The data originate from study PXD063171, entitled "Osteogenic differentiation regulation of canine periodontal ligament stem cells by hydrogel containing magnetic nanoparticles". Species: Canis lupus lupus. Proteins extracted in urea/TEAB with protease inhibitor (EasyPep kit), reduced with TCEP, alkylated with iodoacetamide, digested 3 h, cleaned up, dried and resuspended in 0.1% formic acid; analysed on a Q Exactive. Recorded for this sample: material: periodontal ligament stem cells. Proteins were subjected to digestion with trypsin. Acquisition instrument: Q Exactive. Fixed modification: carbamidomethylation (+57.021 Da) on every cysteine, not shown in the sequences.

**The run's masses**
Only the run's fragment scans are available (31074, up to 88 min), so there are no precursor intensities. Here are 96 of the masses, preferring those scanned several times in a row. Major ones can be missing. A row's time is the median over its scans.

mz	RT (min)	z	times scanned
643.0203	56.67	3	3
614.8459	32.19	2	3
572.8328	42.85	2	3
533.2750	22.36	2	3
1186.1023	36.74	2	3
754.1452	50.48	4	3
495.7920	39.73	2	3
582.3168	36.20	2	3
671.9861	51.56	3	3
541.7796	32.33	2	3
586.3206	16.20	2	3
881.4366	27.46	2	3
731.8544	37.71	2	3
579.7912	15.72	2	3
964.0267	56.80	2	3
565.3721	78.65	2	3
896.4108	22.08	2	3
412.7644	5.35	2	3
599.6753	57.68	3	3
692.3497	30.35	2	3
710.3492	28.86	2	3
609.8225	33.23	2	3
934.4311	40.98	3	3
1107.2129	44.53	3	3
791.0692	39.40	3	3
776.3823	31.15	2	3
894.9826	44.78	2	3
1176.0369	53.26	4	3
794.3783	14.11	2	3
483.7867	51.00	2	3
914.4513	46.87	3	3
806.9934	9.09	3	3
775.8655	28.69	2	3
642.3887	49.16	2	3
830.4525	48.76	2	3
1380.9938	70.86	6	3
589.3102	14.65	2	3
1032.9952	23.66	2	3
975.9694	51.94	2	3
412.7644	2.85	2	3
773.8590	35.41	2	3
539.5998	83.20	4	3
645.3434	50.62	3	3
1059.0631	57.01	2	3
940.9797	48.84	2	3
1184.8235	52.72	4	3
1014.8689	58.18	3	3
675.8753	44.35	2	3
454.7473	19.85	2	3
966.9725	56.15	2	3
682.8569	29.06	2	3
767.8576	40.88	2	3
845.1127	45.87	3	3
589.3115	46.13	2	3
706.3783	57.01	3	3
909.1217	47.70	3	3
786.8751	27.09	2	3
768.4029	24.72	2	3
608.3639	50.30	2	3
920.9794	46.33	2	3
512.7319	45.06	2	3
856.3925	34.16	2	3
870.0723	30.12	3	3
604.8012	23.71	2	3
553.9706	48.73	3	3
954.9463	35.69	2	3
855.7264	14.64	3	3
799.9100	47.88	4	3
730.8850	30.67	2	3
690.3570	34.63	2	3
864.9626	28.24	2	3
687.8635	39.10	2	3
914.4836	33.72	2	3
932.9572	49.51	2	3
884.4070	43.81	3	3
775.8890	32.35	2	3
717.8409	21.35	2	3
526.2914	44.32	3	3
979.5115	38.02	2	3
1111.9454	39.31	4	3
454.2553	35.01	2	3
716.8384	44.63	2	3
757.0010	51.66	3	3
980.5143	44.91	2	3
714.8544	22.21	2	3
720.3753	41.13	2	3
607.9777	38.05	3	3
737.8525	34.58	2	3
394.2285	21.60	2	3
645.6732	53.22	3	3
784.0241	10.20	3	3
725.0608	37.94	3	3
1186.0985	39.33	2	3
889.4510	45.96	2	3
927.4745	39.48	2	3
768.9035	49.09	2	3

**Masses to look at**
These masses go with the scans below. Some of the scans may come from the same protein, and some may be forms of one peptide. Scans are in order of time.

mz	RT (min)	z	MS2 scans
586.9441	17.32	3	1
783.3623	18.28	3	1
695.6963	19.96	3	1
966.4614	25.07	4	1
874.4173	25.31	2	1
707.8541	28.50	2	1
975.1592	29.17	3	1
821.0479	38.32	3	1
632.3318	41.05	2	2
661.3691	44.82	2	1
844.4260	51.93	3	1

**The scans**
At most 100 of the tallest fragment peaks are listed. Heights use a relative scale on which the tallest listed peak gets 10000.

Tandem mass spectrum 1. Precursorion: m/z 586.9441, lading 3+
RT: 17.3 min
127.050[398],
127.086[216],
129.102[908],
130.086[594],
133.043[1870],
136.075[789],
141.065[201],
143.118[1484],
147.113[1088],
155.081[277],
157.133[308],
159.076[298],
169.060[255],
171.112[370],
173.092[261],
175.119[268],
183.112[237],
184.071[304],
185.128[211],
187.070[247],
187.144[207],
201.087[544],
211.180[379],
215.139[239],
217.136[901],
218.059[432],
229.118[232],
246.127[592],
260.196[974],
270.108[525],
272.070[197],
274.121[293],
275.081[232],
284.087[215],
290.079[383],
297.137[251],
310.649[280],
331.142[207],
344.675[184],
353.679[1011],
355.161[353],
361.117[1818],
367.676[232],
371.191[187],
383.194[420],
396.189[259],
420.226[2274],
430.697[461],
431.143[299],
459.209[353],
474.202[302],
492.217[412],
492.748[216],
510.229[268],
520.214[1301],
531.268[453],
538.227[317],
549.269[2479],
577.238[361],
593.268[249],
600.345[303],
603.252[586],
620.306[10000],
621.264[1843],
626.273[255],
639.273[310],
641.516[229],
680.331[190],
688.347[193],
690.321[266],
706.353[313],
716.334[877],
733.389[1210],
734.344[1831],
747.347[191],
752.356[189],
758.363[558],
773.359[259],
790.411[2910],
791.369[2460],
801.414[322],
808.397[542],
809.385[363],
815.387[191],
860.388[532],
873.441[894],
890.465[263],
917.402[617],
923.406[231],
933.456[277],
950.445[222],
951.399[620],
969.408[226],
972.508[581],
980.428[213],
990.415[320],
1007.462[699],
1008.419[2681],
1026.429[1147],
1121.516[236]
Identified fragments: [(147.113, "y1 +K"), (260.196, "y2 +L"), (420.226, "y3 +C"), (549.269, "y4 +E"), (620.306, "y5 +A"), (733.389, "y6 +I"), (790.411, "y7 +G"), (950.445, "y8 +C"), (1007.462, "y9 +G"), (815.387, "y15++"), (187.070, "b2 +EG"), (538.227, "b5 +DVH"), (639.273, "b6 +T"), (752.356, "b7 +L"), (969.408, "b9 +GC"), (1026.429, "b10 +G"), (129.102, "y1-H2O"), (130.086, "y1-NH3"), (169.060, "b2-H2O"), (284.087, "b3-H2O"), (520.214, "b5-H2O"), (621.264, "b6-H2O"), (734.344, "b7-H2O"), (367.676, "b7-H2O++"), (791.369, "b8-H2O"), (396.189, "b8-H2O++"), (951.399, "b9-H2O"), (1008.419, "b10-H2O"), (159.076, "a2"), (510.229, "a5"), (143.118, "int LG-CO"), (157.133, "int IA-CO"), (171.112, "int LG"), (173.092, "int AE-CO"), (185.128, "int IA"), (187.144, "int TL-CO"), (201.087, "int AE"), (215.139, "int TL"), (218.059, "int GC"), (246.127, "int CL-CO"), (272.070, "int EC-H2O"), (274.121, "int CL"), (275.081, "int GCG"), (290.079, "int EC"), (331.142, "int LGC"), (361.117, "int AEC"), (371.191, "int GIAE"), (474.202, "int IAEC"), (133.043, "imm. C(cam)")]
What it could be: {"EGDVHTLGCGIAECLK": "99%"}
From: Integrin alpha-V (ITGAV, A0A8I3P4U9)

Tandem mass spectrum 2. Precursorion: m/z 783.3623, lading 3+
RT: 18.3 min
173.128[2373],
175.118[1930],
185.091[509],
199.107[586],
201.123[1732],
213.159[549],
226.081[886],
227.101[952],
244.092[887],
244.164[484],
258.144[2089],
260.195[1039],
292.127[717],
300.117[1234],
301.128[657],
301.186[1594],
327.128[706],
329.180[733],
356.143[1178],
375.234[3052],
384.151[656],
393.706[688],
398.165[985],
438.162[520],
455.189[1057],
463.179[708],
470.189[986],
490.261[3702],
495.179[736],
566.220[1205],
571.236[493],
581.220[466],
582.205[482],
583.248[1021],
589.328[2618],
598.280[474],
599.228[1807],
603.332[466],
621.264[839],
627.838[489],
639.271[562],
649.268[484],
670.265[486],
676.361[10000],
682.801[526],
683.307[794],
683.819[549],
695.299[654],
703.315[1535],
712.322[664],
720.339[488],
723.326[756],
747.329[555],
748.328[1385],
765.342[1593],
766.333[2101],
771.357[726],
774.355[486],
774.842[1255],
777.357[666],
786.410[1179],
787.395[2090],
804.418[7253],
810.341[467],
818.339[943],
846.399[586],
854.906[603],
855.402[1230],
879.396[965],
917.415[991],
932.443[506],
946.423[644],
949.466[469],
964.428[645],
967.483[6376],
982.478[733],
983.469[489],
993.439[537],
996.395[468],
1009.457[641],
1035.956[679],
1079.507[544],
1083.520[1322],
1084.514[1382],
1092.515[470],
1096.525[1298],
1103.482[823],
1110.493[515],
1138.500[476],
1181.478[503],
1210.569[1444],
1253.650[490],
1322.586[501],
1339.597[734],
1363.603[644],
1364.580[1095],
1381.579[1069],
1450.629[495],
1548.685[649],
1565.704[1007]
Identified fragments: [(175.118, "y1 +R"), (375.234, "y3 +SI"), (490.261, "y4 +D"), (589.328, "y5 +V"), (676.361, "y6 +S"), (804.418, "y7 +Q"), (967.483, "y8 +Y"), (1096.525, "y9 +E"), (1210.569, "y10 +N"), (1339.597, "y11 +E"), (1565.704, "y13 +PE"), (201.123, "b2 +SL"), (258.144, "b3 +G"), (329.180, "b4 +A"), (598.280, "b7 +GPD"), (712.322, "b8 +N"), (1009.457, "b11 +APE"), (1138.500, "b12 +E"), (1381.579, "b14 +NE"), (786.410, "y7-H2O"), (787.395, "y7-NH3"), (393.706, "y7-H2O++"), (949.466, "y8-H2O"), (1079.507, "y9-NH3"), (1322.586, "y11-NH3"), (1450.629, "y12-H2O"), (1548.685, "y13-NH3"), (774.355, "y13-H2O++"), (774.842, "y13-NH3++"), (695.299, "b8-NH3"), (765.342, "b9-H2O"), (766.333, "b9-NH3"), (173.128, "a2"), (301.186, "a4"), (777.357, "parent-H2O+++"), (199.107, "int PE-CO"), (226.081, "int EN-H2O"), (227.101, "int PE"), (244.092, "int EN"), (292.127, "int YQ"), (327.128, "int PDN"), (356.143, "int PEE"), (384.151, "int GPDN"), (398.165, "int PDNA"), (470.189, "int PEEN"), (599.228, "int PEENE")]
What it could be: {"SLGAGPDNAPEENEYQSVDSIR": "99%"}
From: Mitochondrial antiviral-signaling protein (MAVS, A0A8C0RRB2)

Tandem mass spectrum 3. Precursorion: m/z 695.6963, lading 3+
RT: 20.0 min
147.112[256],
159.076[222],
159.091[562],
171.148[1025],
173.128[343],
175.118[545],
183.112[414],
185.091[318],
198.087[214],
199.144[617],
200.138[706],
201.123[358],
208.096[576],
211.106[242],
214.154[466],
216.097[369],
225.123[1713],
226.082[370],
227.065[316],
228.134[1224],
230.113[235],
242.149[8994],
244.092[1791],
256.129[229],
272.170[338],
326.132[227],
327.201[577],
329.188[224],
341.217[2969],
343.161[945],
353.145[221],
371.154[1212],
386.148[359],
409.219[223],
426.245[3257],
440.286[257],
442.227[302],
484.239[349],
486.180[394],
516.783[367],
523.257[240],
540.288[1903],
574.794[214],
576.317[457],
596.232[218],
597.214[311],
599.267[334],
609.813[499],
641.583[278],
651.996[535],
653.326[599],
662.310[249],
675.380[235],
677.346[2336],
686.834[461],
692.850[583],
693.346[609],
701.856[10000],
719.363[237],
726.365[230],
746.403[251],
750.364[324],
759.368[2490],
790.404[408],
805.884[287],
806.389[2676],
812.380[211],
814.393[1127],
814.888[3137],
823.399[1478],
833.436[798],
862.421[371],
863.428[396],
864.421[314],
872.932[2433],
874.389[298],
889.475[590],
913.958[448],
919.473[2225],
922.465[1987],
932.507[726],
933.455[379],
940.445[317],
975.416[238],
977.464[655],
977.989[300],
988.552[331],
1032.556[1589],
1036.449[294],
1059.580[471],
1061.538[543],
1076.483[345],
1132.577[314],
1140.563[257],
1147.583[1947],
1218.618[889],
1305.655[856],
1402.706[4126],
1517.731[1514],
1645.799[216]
Identified fragments: [(175.118, "y1 +R"), (272.170, "y2 +P"), (329.188, "y3 +G"), (426.245, "y4 +P"), (540.288, "y5 +N"), (677.346, "y6 +H"), (806.389, "y7 +E"), (919.473, "y8 +L"), (1032.556, "y9 +L"), (516.783, "y9++"), (1147.583, "y10 +D"), (1218.618, "y11 +A"), (609.813, "y11++"), (1305.655, "y12 +S"), (653.326, "y12++"), (1402.706, "y13 +P"), (701.856, "y13++"), (1517.731, "y14 +D"), (759.368, "y14++"), (1645.799, "y15 +Q"), (823.399, "y15++"), (872.932, "y16++ +V"), (922.465, "y17++ +V"), (242.149, "b2 +IQ"), (341.217, "b3 +V"), (440.286, "b4 +V"), (409.219, "y4-NH3"), (523.257, "y5-NH3"), (692.850, "y13-H2O++"), (693.346, "y13-NH3++"), (750.364, "y14-H2O++"), (814.393, "y15-H2O++"), (814.888, "y15-NH3++"), (864.421, "y16-NH3++"), (913.958, "y17-NH3++"), (977.989, "y18-NH3++"), (225.123, "b2-NH3"), (214.154, "a2"), (171.148, "int VV-CO"), (185.091, "int PS"), (199.144, "int VV"), (200.138, "int QV-CO"), (216.097, "int QD-CO"), (228.134, "int QV"), (244.092, "int QD"), (256.129, "int PSA"), (327.201, "int QVV"), (343.161, "int VQD"), (371.154, "int DPSA"), (442.227, "int VVQD"), (484.239, "int PSADL")]
What it could be: {"IQVVQDPSADLLEHNPGPR": "99%"}
From: Mitochondrial antiviral-signaling protein (MAVS, A0A8C0RRB2)
Apparently also in the isolation window: TGTAEVSSILEER, 2+, precursor 696.35. Ions: b2 159.076, y6 746.403, y7 833.436, y8 932.507, y9 1061.538, y10 1132.577

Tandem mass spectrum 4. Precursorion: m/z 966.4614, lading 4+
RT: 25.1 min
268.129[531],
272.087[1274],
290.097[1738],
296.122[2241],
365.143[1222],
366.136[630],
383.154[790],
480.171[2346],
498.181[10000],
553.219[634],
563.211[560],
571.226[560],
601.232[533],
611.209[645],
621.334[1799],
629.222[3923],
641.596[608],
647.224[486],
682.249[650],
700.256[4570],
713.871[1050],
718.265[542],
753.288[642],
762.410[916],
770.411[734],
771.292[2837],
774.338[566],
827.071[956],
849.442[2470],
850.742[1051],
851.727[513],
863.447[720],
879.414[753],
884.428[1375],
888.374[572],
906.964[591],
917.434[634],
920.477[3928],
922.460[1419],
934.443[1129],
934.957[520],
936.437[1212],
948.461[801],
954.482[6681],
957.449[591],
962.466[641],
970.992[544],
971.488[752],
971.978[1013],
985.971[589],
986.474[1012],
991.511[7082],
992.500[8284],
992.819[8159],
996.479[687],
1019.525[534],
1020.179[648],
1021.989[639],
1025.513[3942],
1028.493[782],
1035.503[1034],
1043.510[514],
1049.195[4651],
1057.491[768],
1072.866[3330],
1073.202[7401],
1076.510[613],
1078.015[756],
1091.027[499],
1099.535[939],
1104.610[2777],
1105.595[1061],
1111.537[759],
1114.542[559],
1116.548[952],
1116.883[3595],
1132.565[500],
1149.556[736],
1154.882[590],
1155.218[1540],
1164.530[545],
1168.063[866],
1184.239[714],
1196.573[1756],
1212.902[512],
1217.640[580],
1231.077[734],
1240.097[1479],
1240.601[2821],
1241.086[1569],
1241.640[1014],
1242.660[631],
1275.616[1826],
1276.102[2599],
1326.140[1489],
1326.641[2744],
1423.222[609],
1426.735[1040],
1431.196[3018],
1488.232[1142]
Identified fragments: [(762.410, "y8"), (863.447, "y9 +T"), (920.477, "y10 +G"), (991.511, "y11 +A"), (1104.610, "y12 +I"), (1241.640, "y13 +H"), (621.334, "y13++"), (1426.735, "y16 +GGA"), (713.871, "y16++"), (770.411, "y17++ +L"), (849.442, "y19++ +TG"), (906.964, "y20++ +D"), (970.992, "y21++ +Q"), (1035.503, "y22++ +E"), (1099.535, "y23++ +Q"), (1168.063, "y24++ +H"), (1196.573, "y25++ +G"), (1240.097, "y26++ +S"), (827.071, "y26+++"), (1275.616, "y27++ +A"), (850.742, "y27+++"), (1326.140, "y28++ +T"), (884.428, "y28+++"), (1431.196, "y30++ +PL"), (954.482, "y30+++"), (1488.232, "y31++ +N"), (992.500, "y31+++"), (1025.513, "y32+++ +V"), (1049.195, "y33+++ +A"), (1072.866, "y34+++ +A"), (1116.548, "y35+++ +M"), (1154.882, "y36+++ +D"), (1212.902, "y38+++ +SS"), (647.224, "b6"), (718.265, "b7 +A"), (888.374, "b9 +AV"), (962.466, "y21-NH3++"), (1091.027, "y23-NH3++"), (1231.077, "y26-H2O++"), (296.122, "b3-H2O"), (383.154, "b4-H2O"), (498.181, "b5-H2O"), (629.222, "b6-H2O"), (700.256, "b7-H2O"), (771.292, "b8-H2O"), (272.087, "int SSD-H2O"), (290.097, "int SSD"), (971.488, "y21++ isotope"), (1073.202, "y34+++ isotope"), (1116.883, "y35+++ isotope"), (1155.218, "y36+++ isotope"), (1240.601, "y26++ isotope"), (1326.641, "y28++ isotope")]
What it could be: {"EPSSDMAAVNPLTASGHQEQDTGLGGAHIAGTASGLTSAR": "99%"}
From: Mitochondrial antiviral-signaling protein (MAVS, A0A8C0RRB2)

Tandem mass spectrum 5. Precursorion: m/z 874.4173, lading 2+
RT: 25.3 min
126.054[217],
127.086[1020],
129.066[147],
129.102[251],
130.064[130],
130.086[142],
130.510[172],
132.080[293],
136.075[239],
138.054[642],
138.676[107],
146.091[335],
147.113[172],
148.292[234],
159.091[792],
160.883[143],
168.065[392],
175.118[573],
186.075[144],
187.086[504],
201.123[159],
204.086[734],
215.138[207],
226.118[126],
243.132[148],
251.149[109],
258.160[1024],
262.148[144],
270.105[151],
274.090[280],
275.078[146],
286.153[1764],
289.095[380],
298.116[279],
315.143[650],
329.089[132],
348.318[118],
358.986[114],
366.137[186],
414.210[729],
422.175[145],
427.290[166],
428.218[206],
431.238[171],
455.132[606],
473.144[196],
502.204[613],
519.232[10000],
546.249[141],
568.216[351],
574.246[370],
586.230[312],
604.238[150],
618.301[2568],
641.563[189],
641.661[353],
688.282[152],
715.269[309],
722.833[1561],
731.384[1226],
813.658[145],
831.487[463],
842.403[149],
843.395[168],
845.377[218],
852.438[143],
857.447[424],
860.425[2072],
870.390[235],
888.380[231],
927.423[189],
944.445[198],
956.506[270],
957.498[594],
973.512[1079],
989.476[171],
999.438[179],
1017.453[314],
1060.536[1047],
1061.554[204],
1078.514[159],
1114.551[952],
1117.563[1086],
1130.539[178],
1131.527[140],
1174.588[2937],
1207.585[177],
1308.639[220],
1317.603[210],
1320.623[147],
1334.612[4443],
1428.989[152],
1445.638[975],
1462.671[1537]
Identified fragments: [(175.118, "y1 +R"), (262.148, "y2 +S"), (422.175, "y3 +C"), (519.232, "y4 +P"), (618.301, "y5 +V"), (731.384, "y6 +I"), (860.425, "y7 +E"), (973.512, "y8 +L"), (1060.536, "y9 +S"), (1117.563, "y10 +G"), (1174.588, "y11 +G"), (1334.612, "y12 +C"), (1462.671, "y13 +Q"), (286.153, "b2 +VW"), (414.210, "b3 +Q"), (574.246, "b4 +C"), (688.282, "b6 +GG"), (1017.453, "b9 +SLE"), (1130.539, "b10 +I"), (502.204, "y4-NH3"), (842.403, "y7-H2O"), (843.395, "y7-NH3"), (1317.603, "y12-NH3"), (1445.638, "y13-NH3"), (722.833, "y13-H2O++"), (870.390, "b8-H2O"), (999.438, "b9-H2O"), (1308.639, "b12-H2O"), (258.160, "a2"), (546.249, "a4"), (201.123, "int SL"), (215.138, "int LE-CO"), (243.132, "int LE"), (275.078, "int CGG"), (289.095, "int QC"), (315.143, "int WQ"), (159.091, "imm. W")]
What it could be: {"VWQCGGSLEIVPCSR": "99%"}
From: Polypeptide N-acetylgalactosaminyltransferase (GALNT2, A0A8C0NAH5)

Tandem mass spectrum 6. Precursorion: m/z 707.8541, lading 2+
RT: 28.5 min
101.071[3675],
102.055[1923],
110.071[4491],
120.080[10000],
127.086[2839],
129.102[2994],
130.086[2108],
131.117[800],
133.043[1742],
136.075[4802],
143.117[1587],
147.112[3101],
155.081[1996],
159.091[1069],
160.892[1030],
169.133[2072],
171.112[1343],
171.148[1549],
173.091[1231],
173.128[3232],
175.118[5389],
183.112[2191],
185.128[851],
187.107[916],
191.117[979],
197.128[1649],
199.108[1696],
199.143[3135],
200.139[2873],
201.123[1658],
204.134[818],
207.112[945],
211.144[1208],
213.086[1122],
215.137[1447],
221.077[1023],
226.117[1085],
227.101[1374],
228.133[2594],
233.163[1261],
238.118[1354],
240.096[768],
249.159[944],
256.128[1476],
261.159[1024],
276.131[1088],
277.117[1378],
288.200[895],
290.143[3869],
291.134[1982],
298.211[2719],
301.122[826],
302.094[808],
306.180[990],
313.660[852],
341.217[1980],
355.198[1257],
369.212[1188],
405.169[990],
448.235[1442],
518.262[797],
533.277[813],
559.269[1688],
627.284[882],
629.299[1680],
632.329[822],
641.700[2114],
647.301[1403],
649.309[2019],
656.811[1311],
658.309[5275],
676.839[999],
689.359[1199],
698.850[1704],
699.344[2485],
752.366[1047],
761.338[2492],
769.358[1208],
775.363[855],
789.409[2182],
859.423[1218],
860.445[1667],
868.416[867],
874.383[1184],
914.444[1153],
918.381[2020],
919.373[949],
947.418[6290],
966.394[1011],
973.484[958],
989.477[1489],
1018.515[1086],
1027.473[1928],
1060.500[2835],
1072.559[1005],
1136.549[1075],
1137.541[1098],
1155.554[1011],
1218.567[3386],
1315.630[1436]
Identified fragments: [(175.118, "y1 +R"), (290.143, "y2 +D"), (405.169, "y3 +D"), (518.262, "y4 +I"), (647.301, "y5 +E"), (761.338, "y6 +N"), (947.418, "y7 +W"), (1060.500, "y8 +I"), (1218.567, "y10 +GT"), (1315.630, "y11 +P"), (658.309, "y11++"), (197.128, "b2 +VP"), (355.198, "b4 +GT"), (629.299, "y5-H2O"), (649.309, "y11-H2O++"), (169.133, "a2"), (698.850, "parent-H2O++"), (699.344, "parent-NH3++"), (238.118, "int PGT-H2O"), (256.128, "int PGT"), (369.212, "int PGTI"), (102.055, "imm. E"), (159.091, "imm. W")]
What it could be: {"VPGTIWNEIDDR": "99%"}
From: Dishevelled associated activator of morphogenesis 2 (DAAM2, A0A8C0TJF8)

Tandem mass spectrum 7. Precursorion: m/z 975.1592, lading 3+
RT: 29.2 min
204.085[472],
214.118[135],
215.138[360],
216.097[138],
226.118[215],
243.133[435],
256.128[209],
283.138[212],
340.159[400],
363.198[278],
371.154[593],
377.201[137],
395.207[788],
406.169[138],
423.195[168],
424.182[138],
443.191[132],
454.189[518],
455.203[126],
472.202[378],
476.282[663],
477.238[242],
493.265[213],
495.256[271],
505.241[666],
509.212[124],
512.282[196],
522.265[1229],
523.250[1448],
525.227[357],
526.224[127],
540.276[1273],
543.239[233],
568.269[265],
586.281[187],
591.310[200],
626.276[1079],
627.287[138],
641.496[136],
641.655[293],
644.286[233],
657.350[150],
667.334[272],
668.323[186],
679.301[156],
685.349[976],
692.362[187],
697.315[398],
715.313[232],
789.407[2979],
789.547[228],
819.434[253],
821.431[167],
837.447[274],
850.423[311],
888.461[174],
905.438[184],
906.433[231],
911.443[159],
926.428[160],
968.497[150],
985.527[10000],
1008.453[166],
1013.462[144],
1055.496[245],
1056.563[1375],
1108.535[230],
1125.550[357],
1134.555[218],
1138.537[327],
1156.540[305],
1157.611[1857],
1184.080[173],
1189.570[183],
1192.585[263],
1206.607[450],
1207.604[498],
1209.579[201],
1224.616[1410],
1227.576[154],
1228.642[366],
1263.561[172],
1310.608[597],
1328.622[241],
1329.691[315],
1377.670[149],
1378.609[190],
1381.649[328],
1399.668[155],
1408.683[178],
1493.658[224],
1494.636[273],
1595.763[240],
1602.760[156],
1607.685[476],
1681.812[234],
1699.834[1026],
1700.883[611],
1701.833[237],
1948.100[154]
Identified fragments: [(363.198, "y3 +STR"), (476.282, "y4 +I"), (591.310, "y5 +D"), (692.362, "y6 +T"), (789.407, "y7 +P"), (395.207, "y7++"), (985.527, "y9 +PV"), (493.265, "y9++"), (1056.563, "y10 +A"), (1157.611, "y11 +T"), (1228.642, "y12 +A"), (1329.691, "y13 +T"), (1699.834, "y17"), (850.423, "y17++"), (1192.585, "y24++"), (226.118, "b3 +GPA"), (340.159, "b4 +N"), (540.276, "b6 +TV"), (837.447, "b9 +PSI"), (1125.550, "b12 +SSN"), (1224.616, "b13 +V"), (1408.683, "b15 +PS"), (968.497, "y9-NH3"), (1681.812, "y17-H2O"), (1184.080, "y24-NH3++"), (423.195, "b5-H2O"), (424.182, "b5-NH3"), (522.265, "b6-H2O"), (523.250, "b6-NH3"), (819.434, "b9-H2O"), (1108.535, "b12-NH3"), (1206.607, "b13-H2O"), (1207.604, "b13-NH3"), (512.282, "a6"), (214.118, "int NV"), (216.097, "int NT"), (283.138, "int PAN"), (371.154, "int PSGE"), (472.202, "int PSGET"), (543.239, "int PSGETA"), (586.281, "int PSISSN")]
What it could be: {"GPANTVPSISSNVPSGETATAPVPTDISTR": "99%"}
From: Mitochondrial antiviral-signaling protein (MAVS, A0A8C0RRB2)

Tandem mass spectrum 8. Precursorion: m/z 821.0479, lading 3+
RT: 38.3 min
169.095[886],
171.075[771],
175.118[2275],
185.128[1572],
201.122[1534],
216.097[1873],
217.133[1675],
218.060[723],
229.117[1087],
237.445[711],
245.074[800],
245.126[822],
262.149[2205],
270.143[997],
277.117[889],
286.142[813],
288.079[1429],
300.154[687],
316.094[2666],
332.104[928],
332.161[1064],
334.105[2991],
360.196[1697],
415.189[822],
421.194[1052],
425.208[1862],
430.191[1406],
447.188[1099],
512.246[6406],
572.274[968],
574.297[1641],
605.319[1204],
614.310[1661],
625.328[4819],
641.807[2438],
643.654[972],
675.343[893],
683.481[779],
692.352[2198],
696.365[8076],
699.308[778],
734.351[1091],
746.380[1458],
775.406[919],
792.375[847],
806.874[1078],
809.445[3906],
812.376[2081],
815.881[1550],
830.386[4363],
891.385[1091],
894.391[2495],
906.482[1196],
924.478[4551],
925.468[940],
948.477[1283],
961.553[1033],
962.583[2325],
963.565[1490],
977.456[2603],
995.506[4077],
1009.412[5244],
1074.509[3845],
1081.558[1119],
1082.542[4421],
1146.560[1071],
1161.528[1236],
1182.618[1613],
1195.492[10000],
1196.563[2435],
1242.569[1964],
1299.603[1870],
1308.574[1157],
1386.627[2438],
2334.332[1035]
Identified fragments: [(175.118, "y1 +R"), (262.149, "y2 +S"), (425.208, "y3 +Y"), (512.246, "y4 +S"), (625.328, "y5 +L"), (696.365, "y6 +A"), (809.445, "y7 +L"), (924.478, "y8 +D"), (995.506, "y9 +A"), (1082.542, "y10 +S"), (1242.569, "y11 +C"), (1299.603, "y12 +G"), (1386.627, "y13 +S"), (815.881, "y15++ +PF"), (185.128, "b2 +LA"), (614.310, "b6"), (830.386, "b8 +SE"), (1074.509, "b10 +PF"), (1161.528, "b11 +S"), (245.126, "y2-NH3"), (806.874, "y15-H2O++"), (812.376, "b8-H2O"), (201.122, "int LS"), (216.097, "int SQ"), (218.060, "int GC"), (229.117, "int DL"), (300.154, "int ADL"), (332.161, "int PFS"), (430.191, "int SQVD")]
What it could be: {"LASQVDSEPFSGCSADLALSYSR at M+1": "99%"}
From: Mitochondrial antiviral-signaling protein (MAVS, A0A8C0RRB2)

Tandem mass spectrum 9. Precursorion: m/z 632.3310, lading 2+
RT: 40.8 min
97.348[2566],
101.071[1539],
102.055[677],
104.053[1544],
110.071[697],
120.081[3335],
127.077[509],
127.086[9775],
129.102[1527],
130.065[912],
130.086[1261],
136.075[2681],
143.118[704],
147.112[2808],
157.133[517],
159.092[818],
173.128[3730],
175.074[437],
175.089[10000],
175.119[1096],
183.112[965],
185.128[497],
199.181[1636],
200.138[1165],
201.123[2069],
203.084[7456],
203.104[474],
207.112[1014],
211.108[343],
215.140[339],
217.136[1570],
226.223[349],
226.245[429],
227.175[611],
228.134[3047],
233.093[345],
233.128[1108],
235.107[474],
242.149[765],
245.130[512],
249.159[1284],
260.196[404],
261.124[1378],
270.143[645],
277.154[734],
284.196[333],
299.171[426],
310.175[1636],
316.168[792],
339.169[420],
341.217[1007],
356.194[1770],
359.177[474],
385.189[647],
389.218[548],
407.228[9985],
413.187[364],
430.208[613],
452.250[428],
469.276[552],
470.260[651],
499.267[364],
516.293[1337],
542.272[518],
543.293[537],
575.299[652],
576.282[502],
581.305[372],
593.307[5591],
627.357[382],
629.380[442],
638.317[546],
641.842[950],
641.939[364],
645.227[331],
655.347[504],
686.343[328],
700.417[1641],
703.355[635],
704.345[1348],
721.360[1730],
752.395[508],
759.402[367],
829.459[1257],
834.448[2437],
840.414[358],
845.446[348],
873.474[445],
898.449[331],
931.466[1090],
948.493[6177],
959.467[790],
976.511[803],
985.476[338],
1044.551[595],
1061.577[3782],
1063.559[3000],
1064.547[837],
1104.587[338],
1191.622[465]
Identified fragments: [(147.112, "y1 +K"), (310.175, "y2 +Y"), (407.228, "y3 +P"), (593.307, "y4 +W"), (721.360, "y5 +Q"), (834.448, "y6 +L"), (948.493, "y7 +N"), (1061.577, "y8 +L"), (203.084, "b2 +AM"), (316.168, "b3 +L"), (430.208, "b4 +N"), (543.293, "b5 +L"), (129.102, "y1-H2O"), (130.086, "y1-NH3"), (389.218, "y3-H2O"), (575.299, "y4-H2O"), (576.282, "y4-NH3"), (704.345, "y5-NH3"), (931.466, "y7-NH3"), (1044.551, "y8-NH3"), (413.187, "b4-NH3"), (175.089, "a2"), (200.138, "int LN-CO"), (217.136, "int ML-CO"), (228.134, "int LN"), (233.128, "int PY-CO"), (242.149, "int LQ"), (245.130, "int ML"), (261.124, "int PY"), (341.217, "int LNL"), (356.194, "int NLQ"), (359.177, "int MLN"), (469.276, "int LNLQ"), (542.272, "int NLQW"), (101.071, "imm. Q"), (104.053, "imm. M"), (136.075, "imm. Y"), (159.092, "imm. W")]
What it could be: {"AMLNLQWPYK": "99%"}
From: Integrin alpha-V (ITGAV, A0A8I3P4U9)

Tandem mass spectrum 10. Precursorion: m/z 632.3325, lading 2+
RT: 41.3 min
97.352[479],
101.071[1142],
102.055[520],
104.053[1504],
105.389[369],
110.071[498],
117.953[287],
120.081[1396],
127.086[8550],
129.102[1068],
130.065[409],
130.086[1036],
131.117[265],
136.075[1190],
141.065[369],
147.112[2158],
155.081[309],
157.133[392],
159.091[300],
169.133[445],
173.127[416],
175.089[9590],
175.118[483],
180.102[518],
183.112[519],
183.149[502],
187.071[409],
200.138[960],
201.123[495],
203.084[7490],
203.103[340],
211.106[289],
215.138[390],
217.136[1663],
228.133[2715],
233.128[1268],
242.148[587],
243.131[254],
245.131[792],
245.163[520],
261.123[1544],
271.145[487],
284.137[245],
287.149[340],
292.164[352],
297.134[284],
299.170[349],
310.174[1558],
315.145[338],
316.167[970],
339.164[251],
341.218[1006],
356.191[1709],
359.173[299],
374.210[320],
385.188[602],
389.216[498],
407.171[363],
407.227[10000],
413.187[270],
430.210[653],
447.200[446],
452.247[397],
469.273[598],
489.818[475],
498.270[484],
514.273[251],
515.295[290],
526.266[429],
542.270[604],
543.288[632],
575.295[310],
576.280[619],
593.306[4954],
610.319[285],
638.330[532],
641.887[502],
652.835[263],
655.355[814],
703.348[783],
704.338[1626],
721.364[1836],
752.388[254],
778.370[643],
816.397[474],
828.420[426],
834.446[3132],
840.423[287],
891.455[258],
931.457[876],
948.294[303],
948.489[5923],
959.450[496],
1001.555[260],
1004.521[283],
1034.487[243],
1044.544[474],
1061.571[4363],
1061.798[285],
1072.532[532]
Same precursor as scan 9. The peaks in common include scan 9's y1, y2, y3, y4, y5, y6, y7 and y8.
Identified fragments: [(147.112, "y1 +K"), (310.174, "y2 +Y"), (407.227, "y3 +P"), (593.306, "y4 +W"), (721.364, "y5 +Q"), (834.446, "y6 +L"), (948.489, "y7 +N"), (1061.571, "y8 +L"), (203.084, "b2 +AM"), (316.167, "b3 +L"), (430.210, "b4 +N"), (543.288, "b5 +L"), (129.102, "y1-H2O"), (130.086, "y1-NH3"), (292.164, "y2-H2O"), (389.216, "y3-H2O"), (575.295, "y4-H2O"), (576.280, "y4-NH3"), (704.338, "y5-NH3"), (931.457, "y7-NH3"), (1044.544, "y8-NH3"), (413.187, "b4-NH3"), (526.266, "b5-NH3"), (175.089, "a2"), (515.295, "a5"), (200.138, "int LN-CO"), (217.136, "int ML-CO"), (228.133, "int LN"), (233.128, "int PY-CO"), (242.148, "int LQ"), (245.131, "int ML"), (261.123, "int PY"), (284.137, "int WP"), (287.149, "int QW-CO"), (315.145, "int QW"), (341.218, "int LNL"), (356.191, "int NLQ"), (359.173, "int MLN"), (447.200, "int WPY"), (469.273, "int LNLQ"), (542.270, "int NLQW"), (101.071, "imm. Q"), (104.053, "imm. M"), (136.075, "imm. Y"), (159.091, "imm. W")]
What it could be: {"AMLNLQWPYK": "99%"}
From: Integrin alpha-V (ITGAV, A0A8I3P4U9)

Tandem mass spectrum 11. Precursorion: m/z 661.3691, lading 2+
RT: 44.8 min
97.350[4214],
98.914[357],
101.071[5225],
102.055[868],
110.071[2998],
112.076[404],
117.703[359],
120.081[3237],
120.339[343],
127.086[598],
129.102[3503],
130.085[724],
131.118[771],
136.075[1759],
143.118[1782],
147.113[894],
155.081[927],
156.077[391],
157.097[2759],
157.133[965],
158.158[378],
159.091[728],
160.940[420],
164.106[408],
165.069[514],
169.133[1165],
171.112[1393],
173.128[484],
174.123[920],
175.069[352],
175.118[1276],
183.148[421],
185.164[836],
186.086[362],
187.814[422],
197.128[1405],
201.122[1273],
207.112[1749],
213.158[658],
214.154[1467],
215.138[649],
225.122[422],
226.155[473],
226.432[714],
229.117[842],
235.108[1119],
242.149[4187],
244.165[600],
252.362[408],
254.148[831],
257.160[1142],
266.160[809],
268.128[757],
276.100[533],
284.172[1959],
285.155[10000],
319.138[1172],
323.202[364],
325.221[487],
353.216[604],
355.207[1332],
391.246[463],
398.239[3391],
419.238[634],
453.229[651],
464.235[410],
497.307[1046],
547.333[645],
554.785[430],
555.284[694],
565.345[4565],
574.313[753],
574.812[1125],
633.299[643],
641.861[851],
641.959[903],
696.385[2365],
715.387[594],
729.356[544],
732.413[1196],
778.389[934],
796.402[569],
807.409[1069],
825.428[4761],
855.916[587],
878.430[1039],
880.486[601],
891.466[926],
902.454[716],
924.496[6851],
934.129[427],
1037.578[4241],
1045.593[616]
Identified fragments: none made
What it could be: none found

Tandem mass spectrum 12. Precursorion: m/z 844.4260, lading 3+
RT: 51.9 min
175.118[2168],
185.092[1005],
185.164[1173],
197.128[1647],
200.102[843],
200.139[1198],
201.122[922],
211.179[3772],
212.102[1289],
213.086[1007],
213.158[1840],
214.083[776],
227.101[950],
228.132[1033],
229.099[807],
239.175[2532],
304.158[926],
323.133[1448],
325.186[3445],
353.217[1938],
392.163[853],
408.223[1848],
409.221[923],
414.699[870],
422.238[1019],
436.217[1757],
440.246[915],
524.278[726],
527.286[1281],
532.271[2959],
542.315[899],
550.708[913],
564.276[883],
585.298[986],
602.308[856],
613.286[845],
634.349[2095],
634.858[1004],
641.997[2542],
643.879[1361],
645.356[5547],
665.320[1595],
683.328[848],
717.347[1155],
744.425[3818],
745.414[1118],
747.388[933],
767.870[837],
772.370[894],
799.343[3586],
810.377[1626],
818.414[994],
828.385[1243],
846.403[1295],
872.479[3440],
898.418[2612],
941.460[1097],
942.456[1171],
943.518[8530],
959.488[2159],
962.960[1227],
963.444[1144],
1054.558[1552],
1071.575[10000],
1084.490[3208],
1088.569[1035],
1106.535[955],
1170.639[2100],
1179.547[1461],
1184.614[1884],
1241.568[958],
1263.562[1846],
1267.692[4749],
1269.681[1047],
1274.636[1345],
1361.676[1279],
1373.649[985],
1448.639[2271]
Identified fragments: [(175.118, "y1 +R"), (304.158, "y2 +E"), (532.271, "y4 +EV"), (645.356, "y5 +L"), (744.425, "y6 +V"), (872.479, "y7 +Q"), (943.518, "y8 +A"), (1071.575, "y9 +Q"), (1170.639, "y10 +V"), (1267.692, "y11 +P"), (634.349, "y11++"), (227.101, "b2 +EP"), (683.328, "b6"), (846.403, "b7 +Y"), (959.488, "b8 +L"), (1263.562, "b11 +SGC"), (1054.558, "y9-NH3"), (527.286, "y9-H2O++"), (323.133, "b3-H2O"), (436.217, "b4-H2O"), (564.276, "b5-H2O"), (665.320, "b6-H2O"), (828.385, "b7-H2O"), (941.460, "b8-H2O"), (942.456, "b8-NH3"), (185.164, "int VL-CO"), (197.128, "int PV"), (200.102, "int QA"), (200.139, "int NI-CO"), (201.122, "int LS"), (212.102, "int PN"), (213.158, "int VL"), (228.132, "int NI"), (325.186, "int PNI"), (524.278, "int PVQAQ")]
What it could be: {"EPNIQTYLSGCPVQAQVLEVER at M+1": "99%"}
From: Phospholipase (A0A8C0YXC6)

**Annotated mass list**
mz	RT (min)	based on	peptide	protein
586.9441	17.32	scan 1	EGDVHTLGCGIAECLK	ITGAV
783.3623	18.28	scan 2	SLGAGPDNAPEENEYQSVDSIR	MAVS
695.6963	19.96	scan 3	IQVVQDPSADLLEHNPGPR	MAVS
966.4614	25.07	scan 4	EPSSDMAAVNPLTASGHQEQDTGLGGAHIAGTASGLTSAR	MAVS
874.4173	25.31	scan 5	VWQCGGSLEIVPCSR	GALNT2
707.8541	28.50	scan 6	VPGTIWNEIDDR	DAAM2
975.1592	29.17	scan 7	GPANTVPSISSNVPSGETATAPVPTDISTR	MAVS
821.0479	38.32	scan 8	LASQVDSEPFSGCSADLALSYSR at M+1	MAVS
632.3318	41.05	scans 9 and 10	AMLNLQWPYK	ITGAV
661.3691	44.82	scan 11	unassigned	-
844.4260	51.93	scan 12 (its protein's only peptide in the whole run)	EPNIQTYLSGCPVQAQVLEVER at M+1	Phospholipase (A0A8C0YXC6) (rests on one peptide)

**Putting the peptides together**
- Scans 1, 9 and 10: 2 peptides of Integrin alpha-V (ITGAV, A0A8I3P4U9). These scans cover residues 827-836 and 899-914 of its 1051 residues.
- Scans 2, 3, 4, 7 and 8: 5 peptides of Mitochondrial antiviral-signaling protein (MAVS, A0A8C0RRB2). These scans cover residues 177-216, 359-388 and 413-476 of its 520 residues.